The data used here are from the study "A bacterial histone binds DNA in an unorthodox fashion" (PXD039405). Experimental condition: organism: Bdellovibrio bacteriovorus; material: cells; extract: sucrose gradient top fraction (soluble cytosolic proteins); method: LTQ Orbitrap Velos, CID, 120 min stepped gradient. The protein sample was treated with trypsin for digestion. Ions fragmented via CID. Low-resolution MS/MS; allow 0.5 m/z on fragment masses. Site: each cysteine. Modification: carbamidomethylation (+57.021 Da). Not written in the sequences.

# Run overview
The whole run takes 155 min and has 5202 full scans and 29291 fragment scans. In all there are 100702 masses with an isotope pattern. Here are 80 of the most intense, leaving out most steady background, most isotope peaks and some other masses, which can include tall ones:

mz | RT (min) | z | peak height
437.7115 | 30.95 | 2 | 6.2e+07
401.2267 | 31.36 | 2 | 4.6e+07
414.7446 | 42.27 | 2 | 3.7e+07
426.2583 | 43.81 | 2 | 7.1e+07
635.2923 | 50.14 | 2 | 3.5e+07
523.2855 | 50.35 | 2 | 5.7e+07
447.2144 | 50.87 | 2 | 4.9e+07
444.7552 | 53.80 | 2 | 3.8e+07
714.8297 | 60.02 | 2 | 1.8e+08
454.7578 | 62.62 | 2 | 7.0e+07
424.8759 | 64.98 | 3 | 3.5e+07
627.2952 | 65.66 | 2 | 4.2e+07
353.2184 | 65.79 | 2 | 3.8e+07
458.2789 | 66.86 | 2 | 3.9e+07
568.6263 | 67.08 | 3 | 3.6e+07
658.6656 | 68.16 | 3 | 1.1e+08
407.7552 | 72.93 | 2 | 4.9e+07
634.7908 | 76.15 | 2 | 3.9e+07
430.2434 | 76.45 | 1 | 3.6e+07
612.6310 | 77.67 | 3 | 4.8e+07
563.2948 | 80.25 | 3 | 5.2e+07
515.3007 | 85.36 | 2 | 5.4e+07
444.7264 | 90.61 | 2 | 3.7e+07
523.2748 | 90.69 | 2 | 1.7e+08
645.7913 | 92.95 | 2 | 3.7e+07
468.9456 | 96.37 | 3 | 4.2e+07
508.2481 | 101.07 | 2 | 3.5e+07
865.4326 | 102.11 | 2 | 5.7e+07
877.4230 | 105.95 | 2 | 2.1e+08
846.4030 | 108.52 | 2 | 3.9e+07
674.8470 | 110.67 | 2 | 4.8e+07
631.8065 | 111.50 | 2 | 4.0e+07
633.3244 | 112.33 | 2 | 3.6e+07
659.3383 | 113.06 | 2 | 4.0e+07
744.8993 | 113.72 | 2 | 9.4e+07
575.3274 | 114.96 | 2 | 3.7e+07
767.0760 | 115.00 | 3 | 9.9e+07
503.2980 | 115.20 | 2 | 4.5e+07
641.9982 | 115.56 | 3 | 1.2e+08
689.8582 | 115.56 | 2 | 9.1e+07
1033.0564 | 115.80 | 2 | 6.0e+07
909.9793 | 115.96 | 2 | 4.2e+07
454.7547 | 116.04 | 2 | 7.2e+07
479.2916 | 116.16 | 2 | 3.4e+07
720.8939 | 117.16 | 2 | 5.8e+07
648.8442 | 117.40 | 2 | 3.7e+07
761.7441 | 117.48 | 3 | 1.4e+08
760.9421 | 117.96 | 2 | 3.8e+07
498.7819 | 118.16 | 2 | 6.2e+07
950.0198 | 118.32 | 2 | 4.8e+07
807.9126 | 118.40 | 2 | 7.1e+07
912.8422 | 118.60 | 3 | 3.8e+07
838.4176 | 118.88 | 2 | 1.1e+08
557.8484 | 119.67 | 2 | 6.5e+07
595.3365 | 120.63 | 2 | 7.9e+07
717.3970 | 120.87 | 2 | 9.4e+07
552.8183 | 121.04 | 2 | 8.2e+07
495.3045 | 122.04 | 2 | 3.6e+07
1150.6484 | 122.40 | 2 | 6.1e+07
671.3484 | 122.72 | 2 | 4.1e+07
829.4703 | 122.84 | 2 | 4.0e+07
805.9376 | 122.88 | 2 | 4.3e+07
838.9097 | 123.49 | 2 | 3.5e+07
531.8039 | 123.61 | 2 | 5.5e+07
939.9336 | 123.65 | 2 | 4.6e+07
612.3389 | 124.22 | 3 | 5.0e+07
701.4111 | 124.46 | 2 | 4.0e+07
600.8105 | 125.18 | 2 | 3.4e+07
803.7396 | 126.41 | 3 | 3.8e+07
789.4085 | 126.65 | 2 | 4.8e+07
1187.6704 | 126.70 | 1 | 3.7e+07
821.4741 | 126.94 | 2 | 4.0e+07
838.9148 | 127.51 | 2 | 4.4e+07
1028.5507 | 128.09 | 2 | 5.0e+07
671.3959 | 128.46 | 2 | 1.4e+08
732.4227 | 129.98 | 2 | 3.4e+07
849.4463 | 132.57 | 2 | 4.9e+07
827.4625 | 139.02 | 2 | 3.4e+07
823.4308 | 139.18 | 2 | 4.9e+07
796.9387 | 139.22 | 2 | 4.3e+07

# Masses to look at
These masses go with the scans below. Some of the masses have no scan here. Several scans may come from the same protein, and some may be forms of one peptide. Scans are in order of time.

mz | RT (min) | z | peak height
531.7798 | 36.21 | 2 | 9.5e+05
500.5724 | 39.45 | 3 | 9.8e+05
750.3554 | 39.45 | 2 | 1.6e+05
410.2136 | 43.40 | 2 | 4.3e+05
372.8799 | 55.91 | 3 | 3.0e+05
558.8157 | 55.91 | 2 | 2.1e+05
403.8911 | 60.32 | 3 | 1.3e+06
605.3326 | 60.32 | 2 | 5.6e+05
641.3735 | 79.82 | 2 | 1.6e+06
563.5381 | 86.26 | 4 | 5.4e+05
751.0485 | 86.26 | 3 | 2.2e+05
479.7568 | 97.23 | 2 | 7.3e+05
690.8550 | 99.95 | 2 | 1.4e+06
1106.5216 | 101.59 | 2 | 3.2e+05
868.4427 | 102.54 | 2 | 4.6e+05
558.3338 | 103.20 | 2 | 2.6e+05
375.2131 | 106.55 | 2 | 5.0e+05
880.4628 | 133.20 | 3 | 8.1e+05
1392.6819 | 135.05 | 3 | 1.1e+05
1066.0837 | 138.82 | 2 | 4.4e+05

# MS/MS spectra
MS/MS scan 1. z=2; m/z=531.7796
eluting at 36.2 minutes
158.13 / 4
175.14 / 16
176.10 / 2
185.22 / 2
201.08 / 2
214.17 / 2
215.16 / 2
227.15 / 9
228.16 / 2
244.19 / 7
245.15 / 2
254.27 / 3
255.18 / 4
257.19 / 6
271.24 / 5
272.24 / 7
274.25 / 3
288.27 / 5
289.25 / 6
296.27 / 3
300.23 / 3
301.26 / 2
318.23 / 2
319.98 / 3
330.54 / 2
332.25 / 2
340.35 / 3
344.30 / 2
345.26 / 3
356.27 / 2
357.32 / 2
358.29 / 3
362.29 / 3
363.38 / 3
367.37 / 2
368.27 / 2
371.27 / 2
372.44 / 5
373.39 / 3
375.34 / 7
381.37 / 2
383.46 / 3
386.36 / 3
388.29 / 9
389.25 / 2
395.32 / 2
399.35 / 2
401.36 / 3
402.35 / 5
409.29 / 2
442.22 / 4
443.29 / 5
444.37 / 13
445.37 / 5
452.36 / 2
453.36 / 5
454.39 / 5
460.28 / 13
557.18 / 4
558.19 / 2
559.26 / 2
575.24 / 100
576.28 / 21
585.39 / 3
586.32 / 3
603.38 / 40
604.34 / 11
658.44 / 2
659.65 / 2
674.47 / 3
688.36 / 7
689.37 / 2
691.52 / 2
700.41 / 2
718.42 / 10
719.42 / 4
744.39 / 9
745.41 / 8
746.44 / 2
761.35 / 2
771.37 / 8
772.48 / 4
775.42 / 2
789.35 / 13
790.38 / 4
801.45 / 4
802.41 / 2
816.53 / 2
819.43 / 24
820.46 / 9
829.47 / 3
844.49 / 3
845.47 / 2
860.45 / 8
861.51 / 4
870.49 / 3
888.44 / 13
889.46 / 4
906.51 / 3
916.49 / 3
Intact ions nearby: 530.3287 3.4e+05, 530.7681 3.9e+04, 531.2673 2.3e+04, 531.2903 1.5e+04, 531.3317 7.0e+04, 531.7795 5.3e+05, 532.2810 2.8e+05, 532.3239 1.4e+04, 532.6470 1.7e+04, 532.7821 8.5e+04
Peptide candidates: {"SRTDDLTVR": 0.99}
Source protein: Uncharacterized protein (Bd0739, Q6MPV1)
Identified fragments:
b5: 575.24
y5: 603.38
y7: 819.43
b5 isotope: 576.28
y1: 175.14
b4: 460.28
b8: 888.44
b7: 789.35
y5 isotope: 604.34
y6: 718.42
b2-NH3: 227.15
y7 isotope: 820.46
b7-H2O: 771.37
b2: 244.19
y3: 375.34
b6: 688.36
y2-NH3: 257.19
b4-NH3: 443.29
b8 isotope: 889.46
y7-H2O: 801.45
b7 isotope: 790.38
b5-H2O: 557.18
y6 isotope: 719.42
b4-H2O: 442.22
y1-NH3: 158.13
y5-H2O: 585.39
y2: 274.25
b8-H2O: 870.49
b3: 345.26
y3-NH3: 358.29
y6-H2O: 700.41
b6 isotope: 689.37

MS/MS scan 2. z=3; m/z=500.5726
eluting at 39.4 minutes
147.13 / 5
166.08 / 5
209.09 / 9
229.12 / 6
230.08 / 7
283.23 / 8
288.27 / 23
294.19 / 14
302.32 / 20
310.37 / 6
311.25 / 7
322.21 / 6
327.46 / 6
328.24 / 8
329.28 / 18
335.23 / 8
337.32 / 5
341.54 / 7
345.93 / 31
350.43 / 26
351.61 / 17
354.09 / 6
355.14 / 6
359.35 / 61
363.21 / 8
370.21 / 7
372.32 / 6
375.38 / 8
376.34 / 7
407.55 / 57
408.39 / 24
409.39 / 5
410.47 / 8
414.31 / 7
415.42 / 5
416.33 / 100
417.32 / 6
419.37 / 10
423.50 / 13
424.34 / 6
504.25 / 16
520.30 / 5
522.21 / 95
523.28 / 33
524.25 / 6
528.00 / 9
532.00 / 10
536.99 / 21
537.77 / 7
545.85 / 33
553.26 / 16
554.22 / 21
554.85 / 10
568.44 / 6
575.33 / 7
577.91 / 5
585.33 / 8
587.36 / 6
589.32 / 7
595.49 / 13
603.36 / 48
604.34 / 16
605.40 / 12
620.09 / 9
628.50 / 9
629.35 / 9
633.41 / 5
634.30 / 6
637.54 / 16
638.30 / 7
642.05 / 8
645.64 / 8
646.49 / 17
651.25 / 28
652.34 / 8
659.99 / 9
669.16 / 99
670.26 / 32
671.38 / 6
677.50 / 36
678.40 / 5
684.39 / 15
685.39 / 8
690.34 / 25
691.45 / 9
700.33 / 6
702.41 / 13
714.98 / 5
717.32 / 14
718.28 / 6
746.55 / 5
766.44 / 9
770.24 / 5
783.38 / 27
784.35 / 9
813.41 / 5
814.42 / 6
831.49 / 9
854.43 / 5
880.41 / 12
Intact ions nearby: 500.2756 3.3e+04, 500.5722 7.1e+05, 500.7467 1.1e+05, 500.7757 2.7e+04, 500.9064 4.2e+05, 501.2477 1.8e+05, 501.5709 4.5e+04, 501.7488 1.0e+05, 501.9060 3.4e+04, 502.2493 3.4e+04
Peptide candidates: {"AHHSGLNNFEVM(+15.99)K": 0.99}
Source protein: Galactokinase (lmbP, Q6MP39)
Identified fragments:
b8 2+: 416.33
y5: 669.16
y4: 522.21
b7 2+: 359.35
b6: 603.36
b12 2+: 677.50
y4 isotope: 523.28
y5 isotope: 670.26
b3: 345.93
y5-H2O: 651.25
y6: 783.38
b10 2+: 554.22
b6 2+: 302.32
y11 2+: 646.49
b6 isotope: 604.34
y4-H2O: 504.25
y2: 294.19
b7: 717.32
y6 isotope: 784.35
b2: 209.09
b8: 831.49
b7 isotope: 718.28
y10 2+: 577.91
y1: 147.13
y12 2+: 714.98

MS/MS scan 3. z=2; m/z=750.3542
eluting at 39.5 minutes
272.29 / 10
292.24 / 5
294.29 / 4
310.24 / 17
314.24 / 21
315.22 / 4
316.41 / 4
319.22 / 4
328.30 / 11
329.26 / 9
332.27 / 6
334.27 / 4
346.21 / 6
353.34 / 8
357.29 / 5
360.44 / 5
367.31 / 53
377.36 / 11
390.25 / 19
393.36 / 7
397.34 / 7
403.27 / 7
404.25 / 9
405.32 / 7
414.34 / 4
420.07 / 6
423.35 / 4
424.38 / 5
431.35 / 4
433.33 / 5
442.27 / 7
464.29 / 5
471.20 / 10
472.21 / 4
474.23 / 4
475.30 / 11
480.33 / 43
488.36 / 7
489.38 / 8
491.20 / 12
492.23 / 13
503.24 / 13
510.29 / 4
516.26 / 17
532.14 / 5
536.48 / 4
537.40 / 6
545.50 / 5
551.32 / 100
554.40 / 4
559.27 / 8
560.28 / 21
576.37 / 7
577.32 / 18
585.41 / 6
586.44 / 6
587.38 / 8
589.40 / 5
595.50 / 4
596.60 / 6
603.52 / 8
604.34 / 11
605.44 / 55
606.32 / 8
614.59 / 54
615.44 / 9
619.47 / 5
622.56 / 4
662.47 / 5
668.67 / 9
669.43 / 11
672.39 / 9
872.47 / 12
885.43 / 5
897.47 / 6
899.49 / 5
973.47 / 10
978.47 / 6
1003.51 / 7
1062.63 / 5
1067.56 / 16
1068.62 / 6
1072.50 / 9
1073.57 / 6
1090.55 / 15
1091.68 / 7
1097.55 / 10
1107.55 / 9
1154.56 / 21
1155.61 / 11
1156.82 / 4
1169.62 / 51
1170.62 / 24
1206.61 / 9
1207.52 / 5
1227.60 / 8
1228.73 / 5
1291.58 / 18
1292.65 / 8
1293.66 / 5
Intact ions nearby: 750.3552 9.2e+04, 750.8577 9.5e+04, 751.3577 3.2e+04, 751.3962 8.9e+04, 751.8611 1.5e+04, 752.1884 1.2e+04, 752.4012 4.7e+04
Same neutral mass as scan 2, at another charge and at about the same time. Recurring here: scan 2's b3, b6, y2 and y5.
Peptide candidates: {"AHHSGLNNFEVM(+15.99)K": 0.98}
Source protein: Galactokinase (lmbP, Q6MP39)
Identified fragments:
y10: 1154.56
y11: 1291.58
y9: 1067.56
b10-NH3: 1090.55
y10 isotope: 1155.61
y5: 669.43
b3-H2O: 328.30
b11: 1206.61
b10: 1107.55
y11 isotope: 1292.65
b6: 603.52
y3: 393.36
b10-NH3 isotope: 1091.68
b6-H2O: 585.41
b3: 346.21
y9 isotope: 1068.62
b9: 978.47
y7: 897.47
b11 isotope: 1207.52
b4: 433.33
y2: 294.29

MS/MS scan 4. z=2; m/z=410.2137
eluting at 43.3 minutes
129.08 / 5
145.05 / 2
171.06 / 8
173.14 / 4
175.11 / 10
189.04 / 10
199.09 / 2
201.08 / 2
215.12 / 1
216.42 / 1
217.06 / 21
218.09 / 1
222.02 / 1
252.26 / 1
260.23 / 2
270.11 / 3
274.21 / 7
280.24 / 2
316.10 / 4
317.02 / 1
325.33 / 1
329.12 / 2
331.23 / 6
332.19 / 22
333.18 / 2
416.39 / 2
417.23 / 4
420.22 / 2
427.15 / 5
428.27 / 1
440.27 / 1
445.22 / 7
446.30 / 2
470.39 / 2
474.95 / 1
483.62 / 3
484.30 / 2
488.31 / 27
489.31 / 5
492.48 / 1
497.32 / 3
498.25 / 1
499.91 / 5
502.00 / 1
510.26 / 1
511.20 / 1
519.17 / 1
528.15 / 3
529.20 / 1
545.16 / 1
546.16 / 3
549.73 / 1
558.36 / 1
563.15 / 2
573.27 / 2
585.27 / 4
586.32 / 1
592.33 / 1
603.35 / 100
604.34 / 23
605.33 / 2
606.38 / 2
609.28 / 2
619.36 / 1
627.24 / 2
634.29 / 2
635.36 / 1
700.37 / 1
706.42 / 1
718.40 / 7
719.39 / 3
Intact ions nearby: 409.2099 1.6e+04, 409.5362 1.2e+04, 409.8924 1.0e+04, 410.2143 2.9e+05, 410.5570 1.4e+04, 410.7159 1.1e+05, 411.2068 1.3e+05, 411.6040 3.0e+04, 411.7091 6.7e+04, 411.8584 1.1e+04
Against scan 1, this peptide measures about 243.13 Da lighter. The peaks in common include scan 1's y1, y2, y5 and y6. Moved by the same mass: scan 1's b4 to 217.06 (b2 here), b5 to 332.19 (b3 here), b6 to 445.22 (b4 here), b7 to 546.16 (b5 here).
Peptide candidates: {"TDDLTVR": 0.99}
Source protein: Uncharacterized protein (Bd0739, Q6MPV1)
Identified fragments:
y5: 603.35
y4: 488.31
y5 isotope: 604.34
b3: 332.19
b2: 217.06
a2: 189.04
y1: 175.11
y2: 274.21
b4: 445.22
y6: 718.40
b4-H2O: 427.15
y4 isotope: 489.31
y5-H2O: 585.27
a4: 417.23
b5: 546.16
b5-H2O: 528.15
y6 isotope: 719.39
b6-H2O: 627.24
b4 isotope: 446.30
b5-H2O isotope: 529.20
b4-H2O isotope: 428.27

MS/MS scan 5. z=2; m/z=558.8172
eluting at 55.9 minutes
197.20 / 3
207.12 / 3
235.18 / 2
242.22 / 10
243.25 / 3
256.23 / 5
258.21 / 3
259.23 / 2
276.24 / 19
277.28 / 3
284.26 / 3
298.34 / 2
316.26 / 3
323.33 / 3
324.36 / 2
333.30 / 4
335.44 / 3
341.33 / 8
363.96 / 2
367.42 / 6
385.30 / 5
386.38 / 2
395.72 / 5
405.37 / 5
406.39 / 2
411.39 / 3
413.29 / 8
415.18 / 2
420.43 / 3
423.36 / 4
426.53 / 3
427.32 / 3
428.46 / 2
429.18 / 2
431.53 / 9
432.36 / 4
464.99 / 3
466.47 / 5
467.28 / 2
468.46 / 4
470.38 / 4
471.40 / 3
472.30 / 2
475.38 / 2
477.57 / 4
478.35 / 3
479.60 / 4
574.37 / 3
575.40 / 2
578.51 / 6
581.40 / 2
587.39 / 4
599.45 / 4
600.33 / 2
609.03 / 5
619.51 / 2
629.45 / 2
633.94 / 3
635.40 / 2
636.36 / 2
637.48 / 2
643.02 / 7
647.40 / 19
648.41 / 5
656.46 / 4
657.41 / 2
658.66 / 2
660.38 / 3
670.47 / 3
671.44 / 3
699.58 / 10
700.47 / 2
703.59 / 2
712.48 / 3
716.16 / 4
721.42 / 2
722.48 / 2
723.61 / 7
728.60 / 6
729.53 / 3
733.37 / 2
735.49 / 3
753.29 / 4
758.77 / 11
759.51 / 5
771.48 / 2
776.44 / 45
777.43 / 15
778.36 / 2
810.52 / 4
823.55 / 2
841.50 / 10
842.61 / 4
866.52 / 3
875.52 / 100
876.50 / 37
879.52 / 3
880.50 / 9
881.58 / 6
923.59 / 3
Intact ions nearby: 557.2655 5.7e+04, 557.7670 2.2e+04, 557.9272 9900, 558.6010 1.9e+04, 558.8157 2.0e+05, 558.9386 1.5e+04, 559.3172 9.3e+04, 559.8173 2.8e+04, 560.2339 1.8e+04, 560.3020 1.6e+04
Peptide candidates: {"IKVEELETR": 0.99}
Source protein: Uncharacterized protein (Bd0739, Q6MPV1)
Identified fragments:
y7: 875.52
y6: 776.44
y7 isotope: 876.50
y5: 647.40
y2: 276.24
y6 isotope: 777.43
b2: 242.22
b7: 841.50
b3: 341.33
y5 isotope: 648.41
b7 isotope: 842.61
b5: 599.45
b4: 470.38
b3-H2O: 323.33
y2-H2O: 258.21
b6: 712.48
b7-H2O: 823.55
b5-H2O: 581.40

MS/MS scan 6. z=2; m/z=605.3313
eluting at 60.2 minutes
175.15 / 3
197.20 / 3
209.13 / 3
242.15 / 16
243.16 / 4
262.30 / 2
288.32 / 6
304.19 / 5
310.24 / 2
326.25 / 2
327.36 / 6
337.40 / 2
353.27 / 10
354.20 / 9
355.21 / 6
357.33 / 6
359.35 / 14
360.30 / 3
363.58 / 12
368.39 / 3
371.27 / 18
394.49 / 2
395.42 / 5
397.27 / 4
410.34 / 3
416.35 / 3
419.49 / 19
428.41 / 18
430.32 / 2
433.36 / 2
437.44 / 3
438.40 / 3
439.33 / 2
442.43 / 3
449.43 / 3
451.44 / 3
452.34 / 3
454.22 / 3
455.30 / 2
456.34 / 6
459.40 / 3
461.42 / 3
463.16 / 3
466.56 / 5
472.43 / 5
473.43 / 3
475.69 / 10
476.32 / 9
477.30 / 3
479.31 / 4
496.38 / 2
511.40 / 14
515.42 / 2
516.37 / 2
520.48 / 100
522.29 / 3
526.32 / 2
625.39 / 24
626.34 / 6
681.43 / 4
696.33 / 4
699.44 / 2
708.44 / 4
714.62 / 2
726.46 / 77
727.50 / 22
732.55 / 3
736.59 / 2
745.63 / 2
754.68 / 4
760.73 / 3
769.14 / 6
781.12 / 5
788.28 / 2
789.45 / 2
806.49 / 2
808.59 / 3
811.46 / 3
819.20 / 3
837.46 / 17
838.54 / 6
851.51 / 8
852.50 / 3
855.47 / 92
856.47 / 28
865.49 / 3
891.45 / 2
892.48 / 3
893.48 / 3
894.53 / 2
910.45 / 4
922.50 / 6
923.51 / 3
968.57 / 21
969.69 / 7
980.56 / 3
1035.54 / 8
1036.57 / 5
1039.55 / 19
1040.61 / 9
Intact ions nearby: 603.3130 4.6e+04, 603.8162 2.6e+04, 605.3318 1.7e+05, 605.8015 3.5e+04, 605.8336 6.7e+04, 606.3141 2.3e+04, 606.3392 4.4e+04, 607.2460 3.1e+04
Peptide candidates: {"GIAIETEHAIR": 0.99}
Source protein: Galactokinase (lmbP, Q6MP39)
Identified fragments:
y9 2+: 520.48
y7: 855.47
y6: 726.46
y7 isotope: 856.47
y5: 625.39
y6 isotope: 727.50
y8: 968.57
y9: 1039.55
y7-H2O 2+: 419.49
y7 2+: 428.41
y7-H2O: 837.46
b3: 242.15
y9-H2O 2+: 511.40
y3: 359.35
y9 isotope: 1040.61
b10: 1035.54
b8: 851.51
y8 isotope: 969.69
y5 isotope: 626.34
b9: 922.50
a4: 327.36
y2: 288.32
b10 isotope: 1036.57
y4-NH3: 479.31
y6-H2O: 708.44
y3 isotope: 360.30
y1: 175.15
b8 isotope: 852.50
b9 isotope: 923.51
y4: 496.38

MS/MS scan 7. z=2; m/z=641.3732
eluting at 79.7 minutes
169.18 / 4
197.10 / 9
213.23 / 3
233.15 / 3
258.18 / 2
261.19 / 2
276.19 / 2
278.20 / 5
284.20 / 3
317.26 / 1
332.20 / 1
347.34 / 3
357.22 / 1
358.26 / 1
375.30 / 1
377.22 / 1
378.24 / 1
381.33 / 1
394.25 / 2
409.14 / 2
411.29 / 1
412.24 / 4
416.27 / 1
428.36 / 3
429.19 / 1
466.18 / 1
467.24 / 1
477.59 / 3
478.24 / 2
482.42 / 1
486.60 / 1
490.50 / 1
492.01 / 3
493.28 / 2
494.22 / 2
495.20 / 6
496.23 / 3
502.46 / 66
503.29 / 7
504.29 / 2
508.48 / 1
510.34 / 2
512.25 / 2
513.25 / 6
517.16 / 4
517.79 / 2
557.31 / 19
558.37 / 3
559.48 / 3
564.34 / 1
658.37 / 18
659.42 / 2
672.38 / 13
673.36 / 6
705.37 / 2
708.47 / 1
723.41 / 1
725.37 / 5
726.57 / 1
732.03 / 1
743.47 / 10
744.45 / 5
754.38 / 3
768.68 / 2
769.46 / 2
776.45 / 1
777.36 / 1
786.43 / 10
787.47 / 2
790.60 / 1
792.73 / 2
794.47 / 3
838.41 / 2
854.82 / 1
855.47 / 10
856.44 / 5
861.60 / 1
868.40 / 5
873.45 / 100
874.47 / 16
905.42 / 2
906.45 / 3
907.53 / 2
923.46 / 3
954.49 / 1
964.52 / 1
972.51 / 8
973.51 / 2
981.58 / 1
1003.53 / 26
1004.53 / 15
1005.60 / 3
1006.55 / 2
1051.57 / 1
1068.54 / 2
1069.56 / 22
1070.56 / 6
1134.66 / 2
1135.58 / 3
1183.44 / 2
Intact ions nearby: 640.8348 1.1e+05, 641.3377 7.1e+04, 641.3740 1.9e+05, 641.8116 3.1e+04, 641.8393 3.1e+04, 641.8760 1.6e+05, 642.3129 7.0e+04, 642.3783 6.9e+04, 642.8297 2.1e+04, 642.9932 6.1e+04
Peptide candidates: {"VLPVSQTPLAEK": 0.99}
Source protein: Galactokinase (lmbP, Q6MP39)
Identified fragments:
y8: 873.45
y10: 1069.56
y5: 557.31
y6: 658.37
y8 isotope: 874.47
y7: 786.43
y8-H2O: 855.47
y9: 972.51
y10 isotope: 1070.56
b7: 725.37
b11: 1135.58
a8: 794.47
y5 isotope: 558.37
b2: 213.23
b5-H2O: 478.24
b4: 409.14
y7 isotope: 787.47
y6 isotope: 659.42
y9 isotope: 973.51

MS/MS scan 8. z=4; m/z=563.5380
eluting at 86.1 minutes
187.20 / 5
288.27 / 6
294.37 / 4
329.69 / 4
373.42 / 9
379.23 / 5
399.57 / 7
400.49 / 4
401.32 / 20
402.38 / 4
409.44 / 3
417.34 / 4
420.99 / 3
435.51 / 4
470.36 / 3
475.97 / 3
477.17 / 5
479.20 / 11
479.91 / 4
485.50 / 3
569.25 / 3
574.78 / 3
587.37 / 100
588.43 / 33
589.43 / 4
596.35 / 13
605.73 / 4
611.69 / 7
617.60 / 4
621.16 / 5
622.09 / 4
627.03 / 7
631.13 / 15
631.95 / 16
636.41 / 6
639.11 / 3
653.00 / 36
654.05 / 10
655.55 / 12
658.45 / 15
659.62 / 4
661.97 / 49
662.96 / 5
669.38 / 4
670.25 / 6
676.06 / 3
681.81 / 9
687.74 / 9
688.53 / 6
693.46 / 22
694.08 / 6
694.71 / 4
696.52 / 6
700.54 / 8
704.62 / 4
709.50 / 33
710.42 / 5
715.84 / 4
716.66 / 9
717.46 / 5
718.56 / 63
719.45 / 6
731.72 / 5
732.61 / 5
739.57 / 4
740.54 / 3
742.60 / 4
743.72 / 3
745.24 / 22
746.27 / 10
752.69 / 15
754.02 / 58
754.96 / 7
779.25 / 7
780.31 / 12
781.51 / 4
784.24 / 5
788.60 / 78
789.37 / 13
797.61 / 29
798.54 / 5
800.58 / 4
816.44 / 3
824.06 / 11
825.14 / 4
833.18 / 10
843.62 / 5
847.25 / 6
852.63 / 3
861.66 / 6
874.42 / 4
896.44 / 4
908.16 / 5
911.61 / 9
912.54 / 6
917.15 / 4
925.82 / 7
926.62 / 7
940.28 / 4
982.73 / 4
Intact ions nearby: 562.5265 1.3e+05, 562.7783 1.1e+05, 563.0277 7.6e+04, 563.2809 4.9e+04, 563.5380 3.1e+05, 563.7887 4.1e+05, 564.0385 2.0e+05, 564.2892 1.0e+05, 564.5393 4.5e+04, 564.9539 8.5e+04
Peptide candidates: {"EVEHLRGENEELASAGEIIR": 0.99}
Source protein: Uncharacterized protein (Bd0739, Q6MPV1)
Identified fragments:
y5: 587.37
b14-H2O 2+: 788.60
b12 2+: 718.56
b13 2+: 754.02
b11 2+: 661.97
b11-H2O 2+: 653.00
y5 isotope: 588.43
b12-H2O 2+: 709.50
b14 2+: 797.61
y7 or b13-H2O 2+: 745.24
y3: 401.32
y6: 658.45
b18 3+: 655.55
b15-H2O 2+: 824.06
b15 2+: 833.18
y9-H2O: 911.61
y7 2+: 373.42
y2: 288.27
y3 isotope: 402.38
y6 isotope: 659.62
y8: 816.44

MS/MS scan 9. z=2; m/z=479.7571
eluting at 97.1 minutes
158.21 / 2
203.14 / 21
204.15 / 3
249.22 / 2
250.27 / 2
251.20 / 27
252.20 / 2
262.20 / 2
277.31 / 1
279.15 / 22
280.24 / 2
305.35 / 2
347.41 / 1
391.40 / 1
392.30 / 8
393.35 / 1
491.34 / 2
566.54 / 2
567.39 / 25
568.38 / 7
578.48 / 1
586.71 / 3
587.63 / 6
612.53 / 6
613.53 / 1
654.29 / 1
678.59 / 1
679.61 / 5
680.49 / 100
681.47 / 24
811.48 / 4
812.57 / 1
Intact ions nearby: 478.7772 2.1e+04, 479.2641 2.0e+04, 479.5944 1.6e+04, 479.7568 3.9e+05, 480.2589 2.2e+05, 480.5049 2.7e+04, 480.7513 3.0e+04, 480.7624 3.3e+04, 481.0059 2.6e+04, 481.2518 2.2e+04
Peptide candidates: {"FMLVYTGK": 0.99}
Source protein: Galactokinase (lmbP, Q6MP39)
Identified fragments:
y6: 680.49
a2: 251.20
y5: 567.39
y6 isotope: 681.47
b2: 279.15
b3: 392.30
y5 isotope: 568.38
y7: 811.48
y3: 305.35
b4: 491.34
b3 isotope: 393.35

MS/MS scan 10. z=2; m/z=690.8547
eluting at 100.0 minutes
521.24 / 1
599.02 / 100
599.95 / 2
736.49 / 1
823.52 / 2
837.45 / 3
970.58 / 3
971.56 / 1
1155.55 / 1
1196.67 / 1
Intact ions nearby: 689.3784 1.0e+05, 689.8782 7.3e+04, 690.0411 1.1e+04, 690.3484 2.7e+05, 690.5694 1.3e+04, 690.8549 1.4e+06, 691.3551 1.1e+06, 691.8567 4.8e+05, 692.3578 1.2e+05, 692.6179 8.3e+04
Peptide candidates: {"LAPEFSSPEIYK": 0.90}
Source protein: Galactokinase (lmbP, Q6MP39)
Identified fragments:
y10 2+: 599.02
y8: 970.58
y7: 823.52
y8 isotope: 971.56

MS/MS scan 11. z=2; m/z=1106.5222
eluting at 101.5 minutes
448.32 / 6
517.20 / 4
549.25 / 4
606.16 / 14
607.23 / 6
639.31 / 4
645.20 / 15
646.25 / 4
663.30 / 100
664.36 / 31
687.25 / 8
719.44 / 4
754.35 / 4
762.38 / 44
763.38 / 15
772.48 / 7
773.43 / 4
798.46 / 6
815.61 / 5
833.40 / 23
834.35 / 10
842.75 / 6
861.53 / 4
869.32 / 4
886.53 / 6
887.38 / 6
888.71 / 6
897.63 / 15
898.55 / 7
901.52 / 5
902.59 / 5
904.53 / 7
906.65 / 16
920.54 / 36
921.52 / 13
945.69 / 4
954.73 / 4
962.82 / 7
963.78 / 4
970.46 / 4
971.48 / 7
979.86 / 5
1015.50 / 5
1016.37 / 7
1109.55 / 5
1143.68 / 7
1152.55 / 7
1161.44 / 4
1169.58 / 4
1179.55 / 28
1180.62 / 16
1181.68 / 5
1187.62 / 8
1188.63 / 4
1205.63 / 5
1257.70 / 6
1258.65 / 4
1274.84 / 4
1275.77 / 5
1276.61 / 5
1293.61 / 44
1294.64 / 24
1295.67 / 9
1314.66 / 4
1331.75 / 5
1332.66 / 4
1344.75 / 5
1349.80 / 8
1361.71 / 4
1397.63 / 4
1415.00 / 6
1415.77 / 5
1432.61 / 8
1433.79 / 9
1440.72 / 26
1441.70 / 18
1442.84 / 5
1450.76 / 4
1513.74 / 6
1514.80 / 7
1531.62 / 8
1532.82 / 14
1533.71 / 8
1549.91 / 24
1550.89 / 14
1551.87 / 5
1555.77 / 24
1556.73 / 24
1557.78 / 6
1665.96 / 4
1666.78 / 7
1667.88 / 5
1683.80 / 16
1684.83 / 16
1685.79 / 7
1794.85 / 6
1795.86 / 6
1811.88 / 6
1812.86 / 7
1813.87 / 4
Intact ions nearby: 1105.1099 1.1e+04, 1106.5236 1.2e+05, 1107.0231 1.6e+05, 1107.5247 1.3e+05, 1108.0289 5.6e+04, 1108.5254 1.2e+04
Peptide candidates: {"TVSIQQDFNATSSAVGGTDADK": 0.99}
Source protein: Uncharacterized protein (Bd0739, Q6MPV1)
Identified fragments:
y7: 663.30
y14: 1293.61
y8: 762.38
y10: 920.54
y7 isotope: 664.36
y13: 1179.55
y15: 1440.72
y14 isotope: 1294.64
y16: 1555.77
y16 isotope: 1556.73
b15: 1549.91
y9: 833.40
y15 isotope: 1441.70
y13 isotope: 1180.62
y17 isotope: 1684.83
y17: 1683.80
y18 2+: 906.65
y18-H2O 2+: 897.63
y8 isotope: 763.38
y7-H2O: 645.20
b15-NH3: 1532.82
y6: 606.16
b15 isotope: 1550.89
y10 isotope: 921.52
y9 isotope: 834.35
b14-NH3: 1433.79
b14-H2O: 1432.61
b11-H2O: 1187.62
b15-NH3 isotope: 1533.71
y17-NH3: 1666.78
b7: 772.48
y18 isotope: 1812.86
y4: 448.32
y18: 1811.88
y18-NH3 isotope: 1795.86
y18-NH3: 1794.85
y6 isotope: 607.23
b9-H2O: 1015.50
y17-NH3 isotope: 1667.88
y14-NH3: 1276.61
b8-H2O: 901.52
b11: 1205.63
y5: 549.25
b7 isotope: 773.43
b6-H2O: 639.31
b13-H2O: 1361.71
b14: 1450.76
b7-H2O: 754.35

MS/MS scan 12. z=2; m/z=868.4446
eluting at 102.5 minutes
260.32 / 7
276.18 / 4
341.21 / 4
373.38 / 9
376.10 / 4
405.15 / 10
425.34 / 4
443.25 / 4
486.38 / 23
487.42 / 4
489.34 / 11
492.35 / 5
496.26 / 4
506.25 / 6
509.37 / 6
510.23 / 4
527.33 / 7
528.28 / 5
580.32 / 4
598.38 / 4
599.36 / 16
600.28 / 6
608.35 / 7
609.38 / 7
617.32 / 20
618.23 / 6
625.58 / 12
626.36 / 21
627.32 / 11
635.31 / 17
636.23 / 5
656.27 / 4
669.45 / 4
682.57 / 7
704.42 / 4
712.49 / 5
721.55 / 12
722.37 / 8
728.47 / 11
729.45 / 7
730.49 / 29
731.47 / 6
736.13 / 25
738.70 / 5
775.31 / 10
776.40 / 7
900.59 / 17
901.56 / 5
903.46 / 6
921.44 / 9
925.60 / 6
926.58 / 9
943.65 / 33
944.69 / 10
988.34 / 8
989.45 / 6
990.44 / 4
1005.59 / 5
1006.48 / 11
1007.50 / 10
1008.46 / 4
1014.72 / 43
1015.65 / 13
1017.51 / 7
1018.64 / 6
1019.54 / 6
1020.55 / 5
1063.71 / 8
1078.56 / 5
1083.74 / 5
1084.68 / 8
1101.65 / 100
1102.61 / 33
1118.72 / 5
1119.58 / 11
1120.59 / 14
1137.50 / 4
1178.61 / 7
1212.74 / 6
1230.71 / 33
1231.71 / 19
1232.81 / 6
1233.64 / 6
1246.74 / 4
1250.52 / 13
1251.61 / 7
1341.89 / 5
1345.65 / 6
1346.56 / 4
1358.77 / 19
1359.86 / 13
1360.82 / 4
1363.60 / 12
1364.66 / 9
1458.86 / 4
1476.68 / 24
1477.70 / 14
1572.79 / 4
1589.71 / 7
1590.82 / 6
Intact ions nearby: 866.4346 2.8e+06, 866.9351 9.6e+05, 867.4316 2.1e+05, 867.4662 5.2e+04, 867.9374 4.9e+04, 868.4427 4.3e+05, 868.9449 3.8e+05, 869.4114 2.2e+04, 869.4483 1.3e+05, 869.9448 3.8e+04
Peptide candidates: {"TEM(+15.99)QESAQSEILILK": 0.99}
Source protein: Uncharacterized protein (Bd0739, Q6MPV1)
Identified fragments:
y10: 1101.65
y9: 1014.72
y11: 1230.71
y10 isotope: 1102.61
y8: 943.65
b13: 1476.68
y4: 486.38
b5-H2O: 617.32
y11 isotope: 1231.71
y12: 1358.77
b5: 635.31
y5: 599.36
b13 isotope: 1477.70
y9 isotope: 1015.65
b11: 1250.52
y12 isotope: 1359.86
b12: 1363.60
y6: 728.47
b7-H2O: 775.31
y8 isotope: 944.69
b12 isotope: 1364.66
y3: 373.38
y8-NH3: 926.58
b8: 921.44
y10-NH3: 1084.68
b11 isotope: 1251.61
b14: 1589.71
y2: 260.32
y6 isotope: 729.45
y5 isotope: 600.28
y8-H2O: 925.60
b4: 506.25
b14 isotope: 1590.82
y11-H2O: 1212.74
b12-H2O: 1345.65
y10-H2O: 1083.74
b5 isotope: 636.23
y4 isotope: 487.42
b10: 1137.50
b14-NH3: 1572.79

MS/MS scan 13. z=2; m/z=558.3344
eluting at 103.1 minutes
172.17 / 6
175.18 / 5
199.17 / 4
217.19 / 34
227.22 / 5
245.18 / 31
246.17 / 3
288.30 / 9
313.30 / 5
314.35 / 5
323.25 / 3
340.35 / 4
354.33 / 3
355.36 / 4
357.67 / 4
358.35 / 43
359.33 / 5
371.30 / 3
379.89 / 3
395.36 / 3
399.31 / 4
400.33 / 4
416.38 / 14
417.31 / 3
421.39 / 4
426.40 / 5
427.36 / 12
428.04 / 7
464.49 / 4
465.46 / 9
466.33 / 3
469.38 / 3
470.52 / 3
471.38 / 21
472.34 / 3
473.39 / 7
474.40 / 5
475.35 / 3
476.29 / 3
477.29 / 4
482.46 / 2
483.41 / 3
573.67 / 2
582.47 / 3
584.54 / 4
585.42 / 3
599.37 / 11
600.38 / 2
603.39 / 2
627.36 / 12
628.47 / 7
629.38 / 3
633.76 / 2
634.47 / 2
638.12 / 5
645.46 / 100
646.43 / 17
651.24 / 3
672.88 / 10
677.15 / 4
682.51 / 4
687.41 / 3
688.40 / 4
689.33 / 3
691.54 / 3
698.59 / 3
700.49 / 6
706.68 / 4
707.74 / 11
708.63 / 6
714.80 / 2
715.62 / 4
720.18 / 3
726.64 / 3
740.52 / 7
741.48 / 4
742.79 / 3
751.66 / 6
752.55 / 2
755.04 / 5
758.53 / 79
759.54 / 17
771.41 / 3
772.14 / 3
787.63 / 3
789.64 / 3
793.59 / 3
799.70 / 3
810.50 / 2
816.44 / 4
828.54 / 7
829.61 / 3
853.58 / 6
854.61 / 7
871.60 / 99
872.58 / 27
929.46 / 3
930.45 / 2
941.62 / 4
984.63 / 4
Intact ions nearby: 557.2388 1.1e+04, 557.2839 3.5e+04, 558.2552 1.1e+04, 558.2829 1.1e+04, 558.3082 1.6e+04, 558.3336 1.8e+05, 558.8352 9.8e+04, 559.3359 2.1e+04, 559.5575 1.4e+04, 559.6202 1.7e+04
Peptide candidates: {"MILLQTQLR": 0.99}
Source protein: Galactokinase (lmbP, Q6MP39)
Identified fragments:
y5: 645.46
y7: 871.60
y6: 758.53
b3: 358.35
a2: 217.19
b2: 245.18
y7 isotope: 872.58
b4: 471.38
y5 isotope: 646.43
y6 isotope: 759.54
y3: 416.38
y5-H2O: 627.36
y7-H2O 2+: 427.36
b5: 599.37
y2: 288.30
y6-H2O: 740.52
y7-NH3: 854.61
b7: 828.54
y7-H2O: 853.58
b6: 700.49
b2-H2O: 227.22
y1: 175.18
b3 isotope: 359.33
b3-H2O: 340.35
b8: 941.62
y3-NH3: 399.31
y8: 984.63
b6-H2O: 682.51
b4 isotope: 472.34
y3 isotope: 417.31
b7 isotope: 829.61
b7-H2O: 810.50
b5 isotope: 600.38

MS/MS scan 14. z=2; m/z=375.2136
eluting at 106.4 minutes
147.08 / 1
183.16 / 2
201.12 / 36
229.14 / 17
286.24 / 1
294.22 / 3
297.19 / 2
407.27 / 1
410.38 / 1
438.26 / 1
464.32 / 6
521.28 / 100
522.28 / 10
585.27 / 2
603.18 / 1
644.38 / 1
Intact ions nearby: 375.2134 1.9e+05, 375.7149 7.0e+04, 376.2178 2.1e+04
Peptide candidates: {"DLGGLFK": 0.99}
Source protein: Galactokinase (lmbP, Q6MP39)
Identified fragments:
y5: 521.28
a2: 201.12
b2: 229.14
y5 isotope: 522.28
y4: 464.32
y2: 294.22
b6-H2O: 585.27
y1: 147.08
b5-H2O: 438.26
y3: 407.27

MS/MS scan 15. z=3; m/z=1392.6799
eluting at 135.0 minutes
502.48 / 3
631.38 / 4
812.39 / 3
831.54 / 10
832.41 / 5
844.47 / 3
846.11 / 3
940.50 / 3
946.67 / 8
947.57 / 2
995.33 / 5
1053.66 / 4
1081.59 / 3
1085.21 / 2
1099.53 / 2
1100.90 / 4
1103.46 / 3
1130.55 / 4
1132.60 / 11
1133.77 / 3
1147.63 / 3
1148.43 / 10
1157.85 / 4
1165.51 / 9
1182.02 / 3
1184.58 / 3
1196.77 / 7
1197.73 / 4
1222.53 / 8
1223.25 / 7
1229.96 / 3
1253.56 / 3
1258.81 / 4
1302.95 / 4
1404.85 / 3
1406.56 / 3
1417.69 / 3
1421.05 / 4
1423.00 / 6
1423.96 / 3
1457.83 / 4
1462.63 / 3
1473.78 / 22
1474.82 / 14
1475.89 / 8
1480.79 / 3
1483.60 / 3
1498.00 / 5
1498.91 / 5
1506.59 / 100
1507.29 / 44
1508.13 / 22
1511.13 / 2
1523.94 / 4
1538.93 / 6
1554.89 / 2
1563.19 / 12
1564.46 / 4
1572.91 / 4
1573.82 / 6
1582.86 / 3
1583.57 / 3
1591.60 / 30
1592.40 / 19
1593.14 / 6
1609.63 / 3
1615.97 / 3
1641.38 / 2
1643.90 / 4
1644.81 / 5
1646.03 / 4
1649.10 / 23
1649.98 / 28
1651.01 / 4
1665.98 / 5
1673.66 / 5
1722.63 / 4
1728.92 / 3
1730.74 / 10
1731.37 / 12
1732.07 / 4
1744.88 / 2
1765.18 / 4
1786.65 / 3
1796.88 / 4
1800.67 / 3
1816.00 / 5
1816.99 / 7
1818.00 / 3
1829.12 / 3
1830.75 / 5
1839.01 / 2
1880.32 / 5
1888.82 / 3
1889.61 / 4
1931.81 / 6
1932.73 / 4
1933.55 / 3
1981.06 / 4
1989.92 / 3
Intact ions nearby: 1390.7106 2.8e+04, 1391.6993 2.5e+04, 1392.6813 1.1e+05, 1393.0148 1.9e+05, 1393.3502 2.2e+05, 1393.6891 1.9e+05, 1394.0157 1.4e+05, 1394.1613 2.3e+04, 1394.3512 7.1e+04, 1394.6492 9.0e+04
Peptide candidates: {"ANDTGEEYN(+0.98)GLPALATDENRLDATAVGGNIWDSLEQGLGK": 0.75, "ANDTGEEYNGLPALATDENRLDATAVGGN(+0.98)IWDSLEQGLGK": 0.10}
Source protein: Uncharacterized protein (Bd0739, Q6MPV1)
Identified fragments for the first candidate:
y29 2+: 1506.59
y31 2+: 1591.60
y32 2+: 1649.10
y14: 1473.78
y14 isotope: 1474.82
y30 2+: 1563.19
y10: 1132.60
y33 2+: 1730.74
y8: 831.54
b11: 1165.51
y9: 946.67
y8 isotope: 832.41
y18: 1816.00
b9: 995.33
y15: 1572.91
y6: 631.38
y16: 1643.90
y10 isotope: 1133.77
b31 2+: 1615.97
y5: 502.48
y17: 1744.88
y9 isotope: 947.57

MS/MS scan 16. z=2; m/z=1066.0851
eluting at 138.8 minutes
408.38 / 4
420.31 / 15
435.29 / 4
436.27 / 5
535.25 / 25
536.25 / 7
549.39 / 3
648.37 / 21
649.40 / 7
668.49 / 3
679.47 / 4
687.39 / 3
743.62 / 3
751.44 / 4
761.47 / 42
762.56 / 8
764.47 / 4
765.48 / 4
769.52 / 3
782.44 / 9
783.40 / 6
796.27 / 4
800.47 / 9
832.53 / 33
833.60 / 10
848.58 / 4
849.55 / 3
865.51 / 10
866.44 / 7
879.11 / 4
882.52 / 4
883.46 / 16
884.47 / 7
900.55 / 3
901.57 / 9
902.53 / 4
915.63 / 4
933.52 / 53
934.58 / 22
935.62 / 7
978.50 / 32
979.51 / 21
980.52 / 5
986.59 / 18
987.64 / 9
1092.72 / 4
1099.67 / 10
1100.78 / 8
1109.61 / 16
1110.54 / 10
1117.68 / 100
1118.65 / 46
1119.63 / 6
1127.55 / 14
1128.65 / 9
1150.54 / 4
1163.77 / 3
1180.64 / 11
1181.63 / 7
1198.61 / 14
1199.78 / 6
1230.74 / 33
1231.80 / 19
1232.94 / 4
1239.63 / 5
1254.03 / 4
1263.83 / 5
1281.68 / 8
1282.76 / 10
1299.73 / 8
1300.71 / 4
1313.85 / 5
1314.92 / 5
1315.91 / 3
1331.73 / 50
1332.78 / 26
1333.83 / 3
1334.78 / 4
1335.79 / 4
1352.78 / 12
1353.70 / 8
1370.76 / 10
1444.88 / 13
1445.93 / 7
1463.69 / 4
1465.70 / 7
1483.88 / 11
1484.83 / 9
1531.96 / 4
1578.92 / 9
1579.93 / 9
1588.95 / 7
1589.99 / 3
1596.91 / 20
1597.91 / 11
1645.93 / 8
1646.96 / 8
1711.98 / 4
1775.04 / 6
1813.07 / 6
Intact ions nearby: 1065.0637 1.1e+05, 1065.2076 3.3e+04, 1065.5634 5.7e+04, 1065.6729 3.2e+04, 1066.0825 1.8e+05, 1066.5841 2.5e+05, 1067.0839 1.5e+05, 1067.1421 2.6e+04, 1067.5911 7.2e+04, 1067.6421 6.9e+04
Peptide candidates: no reliable match

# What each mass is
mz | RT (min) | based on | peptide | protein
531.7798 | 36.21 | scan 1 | SRTDDLTVR | Uncharacterized protein (Q6MPV1)
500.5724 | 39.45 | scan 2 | AHHSGLNNFEVM(+15.99)K | lmbP
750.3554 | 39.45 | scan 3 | AHHSGLNNFEVM(+15.99)K | lmbP
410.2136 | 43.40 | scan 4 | TDDLTVR | Uncharacterized protein (Q6MPV1)
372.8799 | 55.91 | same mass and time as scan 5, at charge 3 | IKVEELETR | Uncharacterized protein (Q6MPV1)
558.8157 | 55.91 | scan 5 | IKVEELETR | Uncharacterized protein (Q6MPV1)
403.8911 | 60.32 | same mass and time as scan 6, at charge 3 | GIAIETEHAIR | lmbP
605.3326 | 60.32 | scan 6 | GIAIETEHAIR | lmbP
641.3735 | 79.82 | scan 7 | VLPVSQTPLAEK | lmbP
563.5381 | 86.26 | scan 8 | EVEHLRGENEELASAGEIIR | Uncharacterized protein (Q6MPV1)
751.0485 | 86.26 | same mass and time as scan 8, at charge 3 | EVEHLRGENEELASAGEIIR | Uncharacterized protein (Q6MPV1)
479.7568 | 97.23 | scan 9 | FMLVYTGK | lmbP
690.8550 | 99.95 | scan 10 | LAPEFSSPEIYK | lmbP
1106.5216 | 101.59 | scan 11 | TVSIQQDFNATSSAVGGTDADK | Uncharacterized protein (Q6MPV1)
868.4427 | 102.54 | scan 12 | TEM(+15.99)QESAQSEILILK | Uncharacterized protein (Q6MPV1)
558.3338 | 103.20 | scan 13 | MILLQTQLR | lmbP
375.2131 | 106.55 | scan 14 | DLGGLFK | lmbP
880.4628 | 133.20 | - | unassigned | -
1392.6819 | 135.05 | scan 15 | ANDTGEEYN(+0.98)GLPALATDENRLDATAVGGNIWDSLEQGLGK (uncertain) | Uncharacterized protein (Q6MPV1)
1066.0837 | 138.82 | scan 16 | unassigned | -

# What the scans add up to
- Scans 1, 4, 5, 8, 11, 12 and 15: 7 peptides of Uncharacterized protein (Bd0739, Q6MPV1). These scans cover residues 33-72, 187-208, 274-302, 311-325 and 340-348 of its 448 residues.
- Scans 2, 3, 6, 7, 9, 10, 13 and 14: 7 peptides of Galactokinase (lmbP, Q6MP39). These scans cover residues 81-89, 182-214, 232-242, 248-254 and 263-274 of its 330 residues.